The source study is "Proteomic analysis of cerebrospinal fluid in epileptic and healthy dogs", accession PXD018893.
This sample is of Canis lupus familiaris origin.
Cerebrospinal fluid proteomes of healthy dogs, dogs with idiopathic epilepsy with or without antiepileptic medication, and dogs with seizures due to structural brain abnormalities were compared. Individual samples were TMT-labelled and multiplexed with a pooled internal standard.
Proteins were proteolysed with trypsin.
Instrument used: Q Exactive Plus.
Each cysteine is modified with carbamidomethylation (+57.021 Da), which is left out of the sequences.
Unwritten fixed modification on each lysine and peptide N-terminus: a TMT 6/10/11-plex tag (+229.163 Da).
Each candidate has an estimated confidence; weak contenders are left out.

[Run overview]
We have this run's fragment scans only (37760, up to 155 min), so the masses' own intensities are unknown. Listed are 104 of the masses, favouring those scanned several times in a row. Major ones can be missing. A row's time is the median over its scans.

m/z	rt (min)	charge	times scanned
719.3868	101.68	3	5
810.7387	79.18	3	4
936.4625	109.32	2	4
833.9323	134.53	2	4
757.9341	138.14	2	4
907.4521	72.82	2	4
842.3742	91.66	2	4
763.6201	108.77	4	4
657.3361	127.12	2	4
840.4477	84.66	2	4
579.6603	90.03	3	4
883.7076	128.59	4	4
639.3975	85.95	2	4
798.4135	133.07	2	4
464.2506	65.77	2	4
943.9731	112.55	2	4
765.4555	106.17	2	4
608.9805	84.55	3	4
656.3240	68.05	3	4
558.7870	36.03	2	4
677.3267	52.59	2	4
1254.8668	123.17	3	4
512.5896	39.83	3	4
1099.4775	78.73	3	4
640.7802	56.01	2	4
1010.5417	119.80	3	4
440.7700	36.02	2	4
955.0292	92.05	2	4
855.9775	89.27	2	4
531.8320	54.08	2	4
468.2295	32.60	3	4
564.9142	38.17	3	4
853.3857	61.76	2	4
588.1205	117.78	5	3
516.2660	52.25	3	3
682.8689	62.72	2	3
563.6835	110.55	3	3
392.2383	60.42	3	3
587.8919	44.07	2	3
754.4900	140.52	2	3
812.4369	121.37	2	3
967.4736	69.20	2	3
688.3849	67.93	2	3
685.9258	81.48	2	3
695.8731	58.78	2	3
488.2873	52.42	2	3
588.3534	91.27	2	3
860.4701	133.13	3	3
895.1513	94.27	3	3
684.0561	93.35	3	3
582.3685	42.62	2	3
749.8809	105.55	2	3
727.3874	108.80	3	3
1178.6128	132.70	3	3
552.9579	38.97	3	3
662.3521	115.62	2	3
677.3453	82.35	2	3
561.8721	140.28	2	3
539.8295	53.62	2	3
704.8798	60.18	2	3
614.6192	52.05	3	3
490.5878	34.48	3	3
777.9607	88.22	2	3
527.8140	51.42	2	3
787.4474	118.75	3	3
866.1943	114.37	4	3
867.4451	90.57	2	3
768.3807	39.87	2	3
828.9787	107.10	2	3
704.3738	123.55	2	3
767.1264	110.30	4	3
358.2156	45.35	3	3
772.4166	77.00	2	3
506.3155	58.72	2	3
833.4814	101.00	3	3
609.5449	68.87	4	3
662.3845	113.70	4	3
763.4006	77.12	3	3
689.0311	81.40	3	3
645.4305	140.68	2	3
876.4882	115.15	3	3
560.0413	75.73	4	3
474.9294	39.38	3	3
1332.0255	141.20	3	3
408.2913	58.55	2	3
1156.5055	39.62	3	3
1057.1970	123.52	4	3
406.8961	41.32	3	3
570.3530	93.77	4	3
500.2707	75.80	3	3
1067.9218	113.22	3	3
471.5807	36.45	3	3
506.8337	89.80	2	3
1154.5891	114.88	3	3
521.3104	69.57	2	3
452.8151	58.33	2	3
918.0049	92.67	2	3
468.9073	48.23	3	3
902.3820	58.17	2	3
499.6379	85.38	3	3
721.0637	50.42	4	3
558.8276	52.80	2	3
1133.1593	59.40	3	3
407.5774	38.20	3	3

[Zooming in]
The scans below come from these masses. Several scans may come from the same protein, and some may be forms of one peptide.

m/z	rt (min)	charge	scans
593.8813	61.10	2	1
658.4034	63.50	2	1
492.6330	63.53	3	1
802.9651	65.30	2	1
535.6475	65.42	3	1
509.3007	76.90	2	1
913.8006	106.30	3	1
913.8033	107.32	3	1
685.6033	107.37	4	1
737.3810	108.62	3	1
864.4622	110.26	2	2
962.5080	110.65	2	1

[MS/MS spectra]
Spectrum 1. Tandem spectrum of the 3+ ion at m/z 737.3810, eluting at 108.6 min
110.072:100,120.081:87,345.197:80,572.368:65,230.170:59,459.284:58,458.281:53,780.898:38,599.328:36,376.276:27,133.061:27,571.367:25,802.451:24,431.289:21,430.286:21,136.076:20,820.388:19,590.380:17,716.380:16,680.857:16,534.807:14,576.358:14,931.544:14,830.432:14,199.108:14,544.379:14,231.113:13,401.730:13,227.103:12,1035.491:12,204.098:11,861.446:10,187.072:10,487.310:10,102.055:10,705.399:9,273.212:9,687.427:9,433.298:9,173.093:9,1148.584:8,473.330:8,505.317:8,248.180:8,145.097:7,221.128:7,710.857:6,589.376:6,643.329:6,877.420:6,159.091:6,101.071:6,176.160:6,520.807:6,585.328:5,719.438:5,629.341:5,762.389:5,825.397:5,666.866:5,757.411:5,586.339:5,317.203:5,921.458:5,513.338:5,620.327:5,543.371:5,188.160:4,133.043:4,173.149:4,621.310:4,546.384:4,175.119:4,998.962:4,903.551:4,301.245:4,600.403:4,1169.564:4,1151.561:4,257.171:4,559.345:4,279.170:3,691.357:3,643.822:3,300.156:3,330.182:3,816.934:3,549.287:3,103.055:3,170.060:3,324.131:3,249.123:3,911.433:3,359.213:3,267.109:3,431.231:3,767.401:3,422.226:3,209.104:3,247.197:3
Best match: SLGISPFHEYAEVVFTAN, 0.99
Matched peaks:
133.061: y1
204.098: y2
317.203: b1
430.286: b2
487.310: b3
687.427: b5
931.544: b7
534.807: b8²⁺
599.328: b9²⁺
680.857: b10²⁺
716.380: b11²⁺
780.898: b12²⁺
830.432: b13²⁺
187.072: y2-NH3
903.551: a7
300.156: int(AEV)
102.055: E immonium
110.072: H immonium
120.081: F immonium
136.076: Y immonium
230.170: intact tag

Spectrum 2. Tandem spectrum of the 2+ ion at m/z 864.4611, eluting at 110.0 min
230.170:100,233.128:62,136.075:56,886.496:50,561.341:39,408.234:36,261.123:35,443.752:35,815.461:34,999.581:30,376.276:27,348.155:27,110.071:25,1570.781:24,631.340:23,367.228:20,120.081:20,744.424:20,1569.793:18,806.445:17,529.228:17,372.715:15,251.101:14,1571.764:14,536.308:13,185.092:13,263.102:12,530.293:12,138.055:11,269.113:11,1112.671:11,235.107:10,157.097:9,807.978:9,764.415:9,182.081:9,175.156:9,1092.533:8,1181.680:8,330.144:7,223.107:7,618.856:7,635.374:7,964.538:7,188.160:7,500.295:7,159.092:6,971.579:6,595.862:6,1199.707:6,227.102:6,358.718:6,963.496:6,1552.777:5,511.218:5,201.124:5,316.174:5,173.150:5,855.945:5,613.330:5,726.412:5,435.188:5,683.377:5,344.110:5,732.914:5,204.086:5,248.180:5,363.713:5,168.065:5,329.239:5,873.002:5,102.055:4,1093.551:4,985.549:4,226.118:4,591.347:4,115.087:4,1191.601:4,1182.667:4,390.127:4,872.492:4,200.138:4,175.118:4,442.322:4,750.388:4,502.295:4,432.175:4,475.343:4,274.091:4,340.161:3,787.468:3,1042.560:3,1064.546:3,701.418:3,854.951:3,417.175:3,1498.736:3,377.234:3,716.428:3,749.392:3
Best match: HYTIAALLSPYSY, 0.99
Matched peaks:
182.081: y1
269.113: y2
432.175: y3
529.228: y4
367.228: b1
530.293: b2
631.340: b3
744.424: b4
815.461: b5
886.496: b6
443.752: b6²⁺
999.581: b7
500.295: b7²⁺
1112.671: b8
1199.707: b9
251.101: y2-H2O
511.218: y4-H2O
613.330: b3-H2O
726.412: b4-H2O
1181.680: b9-H2O
591.347: b9-H2O²⁺
502.295: a2
716.428: a4
787.468: a5
855.945: p-NH3²⁺
330.144: int(SPY-H2O)
348.155: int(SPY)
435.188: int(SPYS)
110.071: H immonium
136.075: Y immonium
230.170: intact tag

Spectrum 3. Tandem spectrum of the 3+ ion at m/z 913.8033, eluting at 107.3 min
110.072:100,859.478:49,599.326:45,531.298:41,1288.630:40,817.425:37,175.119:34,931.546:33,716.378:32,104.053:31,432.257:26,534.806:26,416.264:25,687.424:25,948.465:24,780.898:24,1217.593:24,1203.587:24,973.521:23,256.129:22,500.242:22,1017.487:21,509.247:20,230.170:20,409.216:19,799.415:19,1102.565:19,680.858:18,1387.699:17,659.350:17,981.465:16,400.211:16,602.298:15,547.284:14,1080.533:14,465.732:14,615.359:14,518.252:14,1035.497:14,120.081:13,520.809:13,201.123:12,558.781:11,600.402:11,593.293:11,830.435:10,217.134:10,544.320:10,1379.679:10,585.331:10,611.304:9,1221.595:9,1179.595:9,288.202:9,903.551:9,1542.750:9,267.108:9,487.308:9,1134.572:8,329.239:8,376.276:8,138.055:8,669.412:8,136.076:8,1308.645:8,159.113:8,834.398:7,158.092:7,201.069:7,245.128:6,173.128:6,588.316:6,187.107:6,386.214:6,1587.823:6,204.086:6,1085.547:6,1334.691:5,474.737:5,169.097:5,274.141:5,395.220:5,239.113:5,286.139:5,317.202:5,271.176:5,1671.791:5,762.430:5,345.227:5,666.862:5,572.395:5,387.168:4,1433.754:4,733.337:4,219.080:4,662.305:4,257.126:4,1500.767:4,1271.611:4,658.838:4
Compared with scan 1, this peptide measures about 529.27 Da heavier. The peaks in common include that scan's b5, b7, b8²⁺, b9²⁺, b10²⁺, b11²⁺, b12²⁺ and b13²⁺.
Best match: SLGISPFHEYAEVVFTAN[Deamidated]DSGLR, 0.99
Matched peaks:
175.119: y1
288.202: y2
345.227: y3
432.257: y4
547.284: y5
662.305: y6
834.398: y8
981.465: y9
1080.533: y10
1179.595: y11
1308.645: y12
1379.679: y13
1542.750: y14
1671.791: y15
317.202: b1
487.308: b3
687.424: b5
931.546: b7
534.806: b8²⁺
599.326: b9²⁺
680.858: b10²⁺
716.378: b11²⁺
780.898: b12²⁺
830.435: b13²⁺
158.092: y1-NH3
271.176: y2-NH3
1203.587: y22-NH3²⁺
669.412: b5-H2O
1217.593: b21-H2O²⁺
903.551: a7
173.128: int(IS-CO)
201.123: int(IS)
217.134: int(PF-CO)
239.113: int(HE-CO)
245.128: int(PF)
267.108: int(HE)
110.072: H immonium
120.081: F immonium
136.076: Y immonium
230.170: intact tag

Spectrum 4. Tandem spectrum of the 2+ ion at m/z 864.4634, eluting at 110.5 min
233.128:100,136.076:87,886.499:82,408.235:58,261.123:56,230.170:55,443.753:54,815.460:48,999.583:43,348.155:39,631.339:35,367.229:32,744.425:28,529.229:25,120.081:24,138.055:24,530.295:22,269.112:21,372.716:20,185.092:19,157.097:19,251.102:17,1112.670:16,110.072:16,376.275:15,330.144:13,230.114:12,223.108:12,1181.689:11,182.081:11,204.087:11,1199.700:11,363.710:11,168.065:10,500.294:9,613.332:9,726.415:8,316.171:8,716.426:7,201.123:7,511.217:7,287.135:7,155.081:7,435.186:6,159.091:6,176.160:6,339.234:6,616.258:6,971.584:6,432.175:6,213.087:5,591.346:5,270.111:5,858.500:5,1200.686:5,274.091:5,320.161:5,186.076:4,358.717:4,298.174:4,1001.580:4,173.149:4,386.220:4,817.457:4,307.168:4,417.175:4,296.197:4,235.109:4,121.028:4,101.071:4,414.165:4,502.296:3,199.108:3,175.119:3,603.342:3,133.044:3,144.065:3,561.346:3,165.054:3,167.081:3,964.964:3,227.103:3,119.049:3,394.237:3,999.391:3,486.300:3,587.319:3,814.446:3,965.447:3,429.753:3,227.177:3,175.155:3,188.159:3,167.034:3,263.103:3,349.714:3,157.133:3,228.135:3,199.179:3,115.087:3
The same precursor as scan 2. The peaks in common include that scan's b7, b7²⁺, b8, b9, y1, y2, y3 and y4.
Best match: HYTIAALLSPYSY, 0.99
Matched peaks:
182.081: y1
269.112: y2
432.175: y3
529.229: y4
616.258: y5
367.229: b1
530.295: b2
631.339: b3
744.425: b4
815.460: b5
886.499: b6
443.753: b6²⁺
999.583: b7
500.294: b7²⁺
1112.670: b8
1199.700: b9
251.102: y2-H2O
414.165: y3-H2O
511.217: y4-H2O
613.332: b3-H2O
726.415: b4-H2O
1181.689: b9-H2O
591.346: b9-H2O²⁺
339.234: a1
502.296: a2
603.342: a3
716.426: a4
858.500: a6
971.584: a7
157.097: int(SP-CO)
167.081: int(SP-H2O)
185.092: int(SP)
199.179: int(LL-CO)
201.123: int(LS)
227.177: int(LL)
233.128: int(PY-CO)
261.123: int(PY)
298.174: int(LSP)
330.144: int(SPY-H2O)
348.155: int(SPY)
435.186: int(SPYS)
110.072: H immonium
136.076: Y immonium
230.170: intact tag

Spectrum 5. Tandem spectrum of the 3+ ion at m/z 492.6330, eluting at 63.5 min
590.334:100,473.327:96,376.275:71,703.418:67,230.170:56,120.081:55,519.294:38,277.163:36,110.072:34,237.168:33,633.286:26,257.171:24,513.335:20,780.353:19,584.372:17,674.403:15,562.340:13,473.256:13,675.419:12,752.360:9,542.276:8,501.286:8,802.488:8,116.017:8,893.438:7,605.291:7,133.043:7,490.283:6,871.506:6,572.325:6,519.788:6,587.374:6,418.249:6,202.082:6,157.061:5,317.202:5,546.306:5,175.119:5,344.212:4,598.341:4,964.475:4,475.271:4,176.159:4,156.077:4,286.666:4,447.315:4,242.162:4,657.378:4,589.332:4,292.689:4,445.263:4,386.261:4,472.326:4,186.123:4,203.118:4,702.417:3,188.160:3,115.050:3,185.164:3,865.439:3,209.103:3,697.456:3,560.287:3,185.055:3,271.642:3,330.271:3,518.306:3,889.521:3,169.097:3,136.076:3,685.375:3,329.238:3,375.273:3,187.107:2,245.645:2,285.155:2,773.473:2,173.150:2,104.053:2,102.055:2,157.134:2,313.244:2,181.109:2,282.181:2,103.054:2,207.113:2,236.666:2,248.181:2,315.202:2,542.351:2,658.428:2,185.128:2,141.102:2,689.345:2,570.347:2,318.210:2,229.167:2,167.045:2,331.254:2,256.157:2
Best match: STTALVSNPK, 0.99
Matched peaks:
376.275: y1
473.327: y2
237.168: y2²⁺
587.374: y3
674.403: y4
773.473: y5
317.202: b1
418.249: b2
519.294: b3
590.334: b4
703.418: b5
802.488: b6
889.521: b7
570.347: y3-NH3
657.378: y4-NH3
501.286: b3-H2O
572.325: b4-H2O
871.506: b7-H2O
562.340: a4
675.419: a5
157.134: int(AL-CO)
169.097: int(VS-H2O)
185.128: int(AL)
187.107: int(VS)
202.082: int(SN)
230.170: intact tag

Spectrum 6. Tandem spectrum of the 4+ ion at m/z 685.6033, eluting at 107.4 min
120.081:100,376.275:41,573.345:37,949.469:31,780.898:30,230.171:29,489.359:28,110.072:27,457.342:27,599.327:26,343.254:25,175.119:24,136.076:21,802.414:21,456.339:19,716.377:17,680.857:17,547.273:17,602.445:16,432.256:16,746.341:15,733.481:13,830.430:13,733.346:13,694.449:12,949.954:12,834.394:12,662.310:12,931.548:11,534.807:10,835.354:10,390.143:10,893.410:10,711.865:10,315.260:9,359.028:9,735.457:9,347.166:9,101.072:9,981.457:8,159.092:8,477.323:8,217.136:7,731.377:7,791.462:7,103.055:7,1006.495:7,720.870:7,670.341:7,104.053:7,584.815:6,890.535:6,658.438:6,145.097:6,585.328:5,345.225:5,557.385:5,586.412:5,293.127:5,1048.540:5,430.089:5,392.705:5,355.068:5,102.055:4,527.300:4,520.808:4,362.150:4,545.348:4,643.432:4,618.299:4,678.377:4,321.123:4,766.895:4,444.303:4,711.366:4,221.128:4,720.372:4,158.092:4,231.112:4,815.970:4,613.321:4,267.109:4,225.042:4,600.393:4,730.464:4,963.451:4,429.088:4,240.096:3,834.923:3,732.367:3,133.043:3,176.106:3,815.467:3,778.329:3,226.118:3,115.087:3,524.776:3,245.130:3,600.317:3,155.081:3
Same neutral mass as scan 3, in a different charge state and at about the same time. Recurring here: that scan's b12²⁺, b13²⁺, y1, y3, y4, y6, y8 and y9.
Best match: SLGISPFHEYAEVVFTAN[Deamidated]DSGLR, 0.98
Matched peaks:
175.119: y1
345.225: y3
432.256: y4
662.310: y6
733.346: y7
834.394: y8
981.457: y9
600.393: b4
931.548: b7
534.807: b8²⁺
599.327: b9²⁺
680.857: b10²⁺
716.377: b11²⁺
780.898: b12²⁺
830.430: b13²⁺
158.092: y1-NH3
963.451: y9-H2O
102.055: E immonium
110.072: H immonium
120.081: F immonium
136.076: Y immonium
230.171: intact tag

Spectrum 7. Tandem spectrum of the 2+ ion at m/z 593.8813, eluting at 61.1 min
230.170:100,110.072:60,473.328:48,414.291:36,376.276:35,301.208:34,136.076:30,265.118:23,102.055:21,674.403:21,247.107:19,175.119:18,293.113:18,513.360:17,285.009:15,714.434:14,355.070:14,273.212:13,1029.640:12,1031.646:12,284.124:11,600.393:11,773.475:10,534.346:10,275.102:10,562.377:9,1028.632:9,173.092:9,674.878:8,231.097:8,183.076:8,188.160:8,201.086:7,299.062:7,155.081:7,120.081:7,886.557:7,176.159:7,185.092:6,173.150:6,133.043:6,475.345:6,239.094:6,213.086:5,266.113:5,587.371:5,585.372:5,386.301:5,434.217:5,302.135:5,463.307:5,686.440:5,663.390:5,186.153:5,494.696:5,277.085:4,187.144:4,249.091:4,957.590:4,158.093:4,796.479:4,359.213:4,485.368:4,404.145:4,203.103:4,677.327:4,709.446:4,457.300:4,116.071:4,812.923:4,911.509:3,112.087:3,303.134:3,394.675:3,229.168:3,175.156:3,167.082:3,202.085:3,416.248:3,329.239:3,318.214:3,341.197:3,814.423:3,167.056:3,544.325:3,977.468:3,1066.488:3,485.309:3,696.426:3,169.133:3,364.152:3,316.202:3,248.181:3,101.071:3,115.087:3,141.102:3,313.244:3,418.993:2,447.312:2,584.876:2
Compared with scan 5, this peptide measures about 289.13 Da lighter. The peaks in common include scan 5's y1, y2, y3, y4 and y5. Moved by the same mass: that scan's b4 to 301.208 (b1 here), b5 to 414.291 (b2 here), b6 to 513.360 (b3 here), b7 to 600.393 (b4 here).
Best match: ALVSNPK, 0.99
Matched peaks:
376.276: y1
473.328: y2
587.371: y3
674.403: y4
773.475: y5
886.557: y6
301.208: b1
414.291: b2
513.360: b3
600.393: b4
714.434: b5
696.426: b5-H2O
273.212: a1
485.368: a3
686.440: a5
584.876: p-H2O²⁺
585.372: p-NH3²⁺
230.170: intact tag

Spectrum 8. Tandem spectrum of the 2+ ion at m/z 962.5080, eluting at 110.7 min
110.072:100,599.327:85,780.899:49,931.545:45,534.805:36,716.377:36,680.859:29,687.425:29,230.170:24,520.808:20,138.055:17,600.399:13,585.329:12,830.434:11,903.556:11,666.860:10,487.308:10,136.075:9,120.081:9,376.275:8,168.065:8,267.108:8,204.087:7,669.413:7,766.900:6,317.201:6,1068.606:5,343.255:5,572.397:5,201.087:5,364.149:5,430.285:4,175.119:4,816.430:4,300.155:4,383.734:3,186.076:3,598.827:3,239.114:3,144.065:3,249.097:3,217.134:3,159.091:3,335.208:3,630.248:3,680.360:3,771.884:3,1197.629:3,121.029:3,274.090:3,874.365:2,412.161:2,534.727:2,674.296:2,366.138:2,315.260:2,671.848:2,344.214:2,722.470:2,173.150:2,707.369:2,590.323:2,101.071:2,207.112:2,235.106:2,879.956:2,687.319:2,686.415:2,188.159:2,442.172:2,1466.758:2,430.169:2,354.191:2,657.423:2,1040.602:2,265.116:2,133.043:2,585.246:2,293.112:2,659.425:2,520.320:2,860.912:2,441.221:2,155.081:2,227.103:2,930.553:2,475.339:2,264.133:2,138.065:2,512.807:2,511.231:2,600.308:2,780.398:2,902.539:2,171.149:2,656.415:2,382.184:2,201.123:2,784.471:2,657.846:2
Against scan 1, this peptide measures about 286.12 Da lighter. The peaks in common include scan 1's b5, b7, b8²⁺, b9²⁺, b10²⁺, b11²⁺, b12²⁺ and b13²⁺.
Best match: SLGISPFHEYAEVVF, 0.99
Matched peaks:
317.201: b1
430.285: b2
487.308: b3
687.425: b5
784.471: b6
931.545: b7
1068.606: b8
534.805: b8²⁺
599.327: b9²⁺
680.859: b10²⁺
716.377: b11²⁺
780.899: b12²⁺
830.434: b13²⁺
669.413: b5-H2O
590.323: b9-H2O²⁺
671.848: b10-H2O²⁺
707.369: b11-H2O²⁺
659.425: a5
903.556: a7
201.087: int(AE)
201.123: int(IS)
207.112: int(YA-CO)
235.106: int(YA)
239.114: int(HE-CO)
249.097: int(HE-H2O)
265.116: int(EY-CO)
267.108: int(HE)
293.112: int(EY)
300.155: int(AEV)
364.149: int(EYA)
382.184: int(PFH)
412.161: int(HEY-H2O)
430.169: int(HEY)
511.231: int(PFHE)
674.296: int(PFHEY)
110.072: H immonium
120.081: F immonium
136.075: Y immonium
230.170: intact tag

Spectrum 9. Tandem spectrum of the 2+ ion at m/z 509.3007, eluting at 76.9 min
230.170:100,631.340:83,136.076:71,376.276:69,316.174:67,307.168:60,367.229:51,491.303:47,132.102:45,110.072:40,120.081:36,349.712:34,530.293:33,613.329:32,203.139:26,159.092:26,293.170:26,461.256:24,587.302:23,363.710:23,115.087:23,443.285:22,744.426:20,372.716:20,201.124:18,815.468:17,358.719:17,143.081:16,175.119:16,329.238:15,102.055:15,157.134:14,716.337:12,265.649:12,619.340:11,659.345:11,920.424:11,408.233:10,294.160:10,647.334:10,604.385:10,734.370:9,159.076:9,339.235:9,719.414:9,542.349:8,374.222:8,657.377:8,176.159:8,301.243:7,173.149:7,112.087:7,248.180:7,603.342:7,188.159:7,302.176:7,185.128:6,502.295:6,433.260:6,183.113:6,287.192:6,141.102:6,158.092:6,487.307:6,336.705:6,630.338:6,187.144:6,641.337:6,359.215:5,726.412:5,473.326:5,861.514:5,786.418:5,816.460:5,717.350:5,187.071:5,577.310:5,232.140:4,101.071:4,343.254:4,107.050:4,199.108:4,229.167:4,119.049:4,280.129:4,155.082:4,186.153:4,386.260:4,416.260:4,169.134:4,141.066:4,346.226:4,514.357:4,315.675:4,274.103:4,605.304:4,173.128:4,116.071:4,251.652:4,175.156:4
Compared with scan 2, this peptide measures about 710.32 Da lighter. The peaks in common include scan 2's b1, b2, b3, b4 and b5.
Best match: HYTIAAL, 0.98
Matched peaks:
132.102: y1
203.139: y2
367.229: b1
530.293: b2
631.340: b3
744.426: b4
372.716: b4²⁺
815.468: b5
408.233: b5²⁺
185.128: y2-H2O
613.329: b3-H2O
726.412: b4-H2O
363.710: b4-H2O²⁺
339.235: a1
502.295: a2
603.342: a3
110.072: H immonium
136.076: Y immonium
230.170: intact tag

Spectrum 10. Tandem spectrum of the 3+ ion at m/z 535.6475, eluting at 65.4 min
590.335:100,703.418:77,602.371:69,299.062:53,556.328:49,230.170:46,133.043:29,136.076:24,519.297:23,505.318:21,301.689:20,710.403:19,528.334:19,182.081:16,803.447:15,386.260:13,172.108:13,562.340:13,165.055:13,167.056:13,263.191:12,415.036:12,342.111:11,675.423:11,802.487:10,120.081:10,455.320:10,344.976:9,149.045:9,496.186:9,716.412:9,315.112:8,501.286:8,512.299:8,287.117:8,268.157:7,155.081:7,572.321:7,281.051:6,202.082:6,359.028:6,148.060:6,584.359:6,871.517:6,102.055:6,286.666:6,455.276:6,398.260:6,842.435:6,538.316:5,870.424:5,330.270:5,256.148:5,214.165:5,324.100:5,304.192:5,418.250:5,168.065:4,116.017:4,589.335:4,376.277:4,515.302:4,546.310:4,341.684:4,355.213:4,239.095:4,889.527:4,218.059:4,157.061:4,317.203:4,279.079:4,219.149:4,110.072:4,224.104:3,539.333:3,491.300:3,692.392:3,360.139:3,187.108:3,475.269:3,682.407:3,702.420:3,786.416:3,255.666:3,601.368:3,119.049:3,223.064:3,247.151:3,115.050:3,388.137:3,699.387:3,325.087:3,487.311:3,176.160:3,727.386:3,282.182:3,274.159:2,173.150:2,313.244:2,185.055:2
Relative to scan 5, the neutral mass is about 129.04 Da heavier. The peaks in common include scan 5's b1, b2, b3, b4, b5, b6 and b7. Shifted by that mass, divided by the ion's charge: scan 5's y1 to 505.318 (y2 here), y2 to 602.371 (y3 here), y2²⁺ to 301.689 (y3²⁺ here), y3 to 716.412 (y4 here), y4 to 803.447 (y5 here).
Best match: STTALVSNPKE, 0.99
Matched peaks:
148.060: y1
505.318: y2
602.371: y3
301.689: y3²⁺
716.412: y4
803.447: y5
317.203: b1
418.250: b2
519.297: b3
590.335: b4
703.418: b5
802.487: b6
889.527: b7
487.311: y2-H2O
584.359: y3-H2O
699.387: y4-NH3
786.416: y5-NH3
501.286: b3-H2O
572.321: b4-H2O
871.517: b7-H2O
491.300: a3
562.340: a4
675.423: a5
102.055: E immonium
230.170: intact tag

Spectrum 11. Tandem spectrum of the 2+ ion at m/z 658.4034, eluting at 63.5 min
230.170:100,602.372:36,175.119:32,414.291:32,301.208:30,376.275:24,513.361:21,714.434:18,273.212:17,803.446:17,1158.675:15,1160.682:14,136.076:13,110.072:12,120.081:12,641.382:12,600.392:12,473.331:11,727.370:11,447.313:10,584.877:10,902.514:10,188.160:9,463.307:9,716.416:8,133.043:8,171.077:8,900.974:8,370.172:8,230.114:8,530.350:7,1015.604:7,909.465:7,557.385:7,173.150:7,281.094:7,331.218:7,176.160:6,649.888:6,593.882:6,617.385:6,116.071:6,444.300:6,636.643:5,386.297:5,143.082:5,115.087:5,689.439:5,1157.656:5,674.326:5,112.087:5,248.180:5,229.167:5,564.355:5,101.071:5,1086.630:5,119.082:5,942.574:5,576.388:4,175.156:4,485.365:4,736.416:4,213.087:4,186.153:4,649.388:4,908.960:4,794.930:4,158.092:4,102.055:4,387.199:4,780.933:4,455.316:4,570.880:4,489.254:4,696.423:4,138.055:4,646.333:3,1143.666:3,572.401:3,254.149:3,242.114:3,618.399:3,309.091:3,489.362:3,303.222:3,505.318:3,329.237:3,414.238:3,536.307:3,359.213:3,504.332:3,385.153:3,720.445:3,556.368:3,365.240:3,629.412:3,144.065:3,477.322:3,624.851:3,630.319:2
Against scan 7, the neutral mass is about 129.04 Da heavier. Recurring here: that scan's b1, b2, b3, b4 and b5. Shifted by that mass: scan 7's y1 to 505.318 (y2 here), y2 to 602.372 (y3 here), y3 to 716.416 (y4 here), y4 to 803.446 (y5 here), y5 to 902.514 (y6 here).
Best match: ALVSNPKE, 0.99
Matched peaks:
505.318: y2
602.372: y3
716.416: y4
803.446: y5
902.514: y6
1015.604: y7
301.208: b1
414.291: b2
513.361: b3
600.392: b4
714.434: b5
584.877: b7²⁺
696.423: b5-H2O
273.212: a1
386.297: a2
485.365: a3
572.401: a4
649.888: p-NH3²⁺
414.238: int(LVSN)
102.055: E immonium
230.170: intact tag

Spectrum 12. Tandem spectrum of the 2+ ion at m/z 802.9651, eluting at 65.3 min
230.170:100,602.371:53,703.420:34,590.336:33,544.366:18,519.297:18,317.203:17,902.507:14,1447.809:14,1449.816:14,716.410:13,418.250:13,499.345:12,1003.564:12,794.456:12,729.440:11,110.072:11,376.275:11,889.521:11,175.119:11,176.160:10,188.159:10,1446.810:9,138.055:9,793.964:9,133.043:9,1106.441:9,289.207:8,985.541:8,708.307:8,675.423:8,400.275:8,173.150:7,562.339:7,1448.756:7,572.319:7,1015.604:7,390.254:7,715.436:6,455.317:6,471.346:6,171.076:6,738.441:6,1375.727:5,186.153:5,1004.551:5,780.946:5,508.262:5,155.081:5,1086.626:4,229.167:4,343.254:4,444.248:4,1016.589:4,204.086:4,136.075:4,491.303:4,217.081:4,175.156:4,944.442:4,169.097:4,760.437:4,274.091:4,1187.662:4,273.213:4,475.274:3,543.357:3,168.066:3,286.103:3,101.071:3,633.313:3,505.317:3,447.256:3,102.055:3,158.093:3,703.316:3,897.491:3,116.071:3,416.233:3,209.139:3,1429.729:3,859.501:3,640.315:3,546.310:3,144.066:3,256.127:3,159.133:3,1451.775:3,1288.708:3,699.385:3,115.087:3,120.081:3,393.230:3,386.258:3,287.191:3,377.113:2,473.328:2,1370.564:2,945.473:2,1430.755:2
Same neutral mass as scan 10, at another charge and at about the same time. The peaks in common include that scan's b2, b3, b4, b5, b7, y2, y3 and y4.
Best match: STTALVSNPKE, 0.99
Matched peaks:
505.317: y2
602.371: y3
716.410: y4
902.507: y6
1015.604: y7
1086.626: y8
317.203: b1
418.250: b2
519.297: b3
590.336: b4
703.420: b5
889.521: b7
1003.564: b8
729.440: b10²⁺
699.385: y4-NH3
572.319: b4-H2O
985.541: b8-H2O
289.207: a1
390.254: a2
491.303: a3
562.339: a4
675.423: a5
793.964: p-H2O²⁺
794.456: p-NH3²⁺
102.055: E immonium
230.170: intact tag

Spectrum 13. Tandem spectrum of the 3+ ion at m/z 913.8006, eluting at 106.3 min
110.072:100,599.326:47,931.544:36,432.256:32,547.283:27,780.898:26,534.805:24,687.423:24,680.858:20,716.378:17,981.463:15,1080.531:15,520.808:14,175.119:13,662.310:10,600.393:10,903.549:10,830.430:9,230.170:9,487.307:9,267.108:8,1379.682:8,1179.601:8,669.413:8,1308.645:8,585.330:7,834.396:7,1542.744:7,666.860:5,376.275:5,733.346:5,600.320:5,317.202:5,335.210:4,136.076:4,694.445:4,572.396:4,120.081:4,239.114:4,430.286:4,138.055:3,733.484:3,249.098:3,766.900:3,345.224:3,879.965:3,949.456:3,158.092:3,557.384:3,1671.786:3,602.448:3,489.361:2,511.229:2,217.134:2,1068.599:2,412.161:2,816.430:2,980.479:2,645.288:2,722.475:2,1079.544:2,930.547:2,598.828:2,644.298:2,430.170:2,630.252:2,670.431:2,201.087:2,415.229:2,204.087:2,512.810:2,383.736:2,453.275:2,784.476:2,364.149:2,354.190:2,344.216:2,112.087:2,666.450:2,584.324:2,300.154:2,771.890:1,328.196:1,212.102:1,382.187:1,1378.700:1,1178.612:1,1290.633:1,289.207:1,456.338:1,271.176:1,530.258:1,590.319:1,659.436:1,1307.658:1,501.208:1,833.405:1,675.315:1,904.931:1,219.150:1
The same neutral mass as scan 6, at another charge. The peaks in common include scan 6's b13²⁺, y1, y3, y4, y6, y7, y8 and y9.
Best match: SLGISPFHEYAEVVFTAN[Deamidated]DSGLR, 0.99
Matched peaks:
175.119: y1
345.224: y3
432.256: y4
547.283: y5
662.310: y6
733.346: y7
834.396: y8
981.463: y9
1080.531: y10
1179.601: y11
1308.645: y12
1379.682: y13
1542.744: y14
1671.786: y15
904.931: y16²⁺
317.202: b1
430.286: b2
487.307: b3
600.393: b4
687.423: b5
784.476: b6
931.544: b7
1068.599: b8
534.805: b8²⁺
599.326: b9²⁺
680.858: b10²⁺
716.378: b11²⁺
780.898: b12²⁺
830.430: b13²⁺
879.965: b14²⁺
158.092: y1-NH3
271.176: y2-NH3
328.196: y3-NH3
415.229: y4-NH3
530.258: y5-NH3
644.298: y6-H2O
645.288: y6-NH3
1290.633: y12-H2O
669.413: b5-H2O
590.319: b9-H2O²⁺
289.207: a1
572.396: a4
903.549: a7
201.087: int(AE)
239.114: int(HE-CO)
249.098: int(HE-H2O)
267.108: int(HE)
300.154: int(AEV)
364.149: int(EYA)
382.187: int(PFH)
412.161: int(HEY-H2O)
430.170: int(HEY)
501.208: int(HEYA)
511.229: int(PFHE)
110.072: H immonium
112.087: R-NH3 immonium
120.081: F immonium
136.076: Y immonium
230.170: intact tag

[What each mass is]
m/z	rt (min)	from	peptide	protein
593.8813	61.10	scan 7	ALVSNPK	TTR
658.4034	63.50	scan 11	ALVSNPKE	TTR
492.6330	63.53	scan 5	STTALVSNPK	TTR
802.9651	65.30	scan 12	STTALVSNPKE	TTR
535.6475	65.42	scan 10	STTALVSNPKE	TTR
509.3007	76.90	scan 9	HYTIAAL	TTR
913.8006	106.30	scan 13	SLGISPFHEYAEVVFTAN[Deamidated]DSGLR	TTR
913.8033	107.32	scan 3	SLGISPFHEYAEVVFTAN[Deamidated]DSGLR	TTR
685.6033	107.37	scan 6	SLGISPFHEYAEVVFTAN[Deamidated]DSGLR	TTR
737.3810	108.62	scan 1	SLGISPFHEYAEVVFTAN	TTR
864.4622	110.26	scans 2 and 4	HYTIAALLSPYSY	TTR
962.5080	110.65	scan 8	SLGISPFHEYAEVVF	TTR

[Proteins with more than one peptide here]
- Scans 1, 2, 3, 4, 5, 6, 7, 8, 9, 10, 11, 12 and 13: 9 peptides of Transthyretin (TTR, A0A8C0YWX6). These scans cover residues 101-147 of its 147 residues.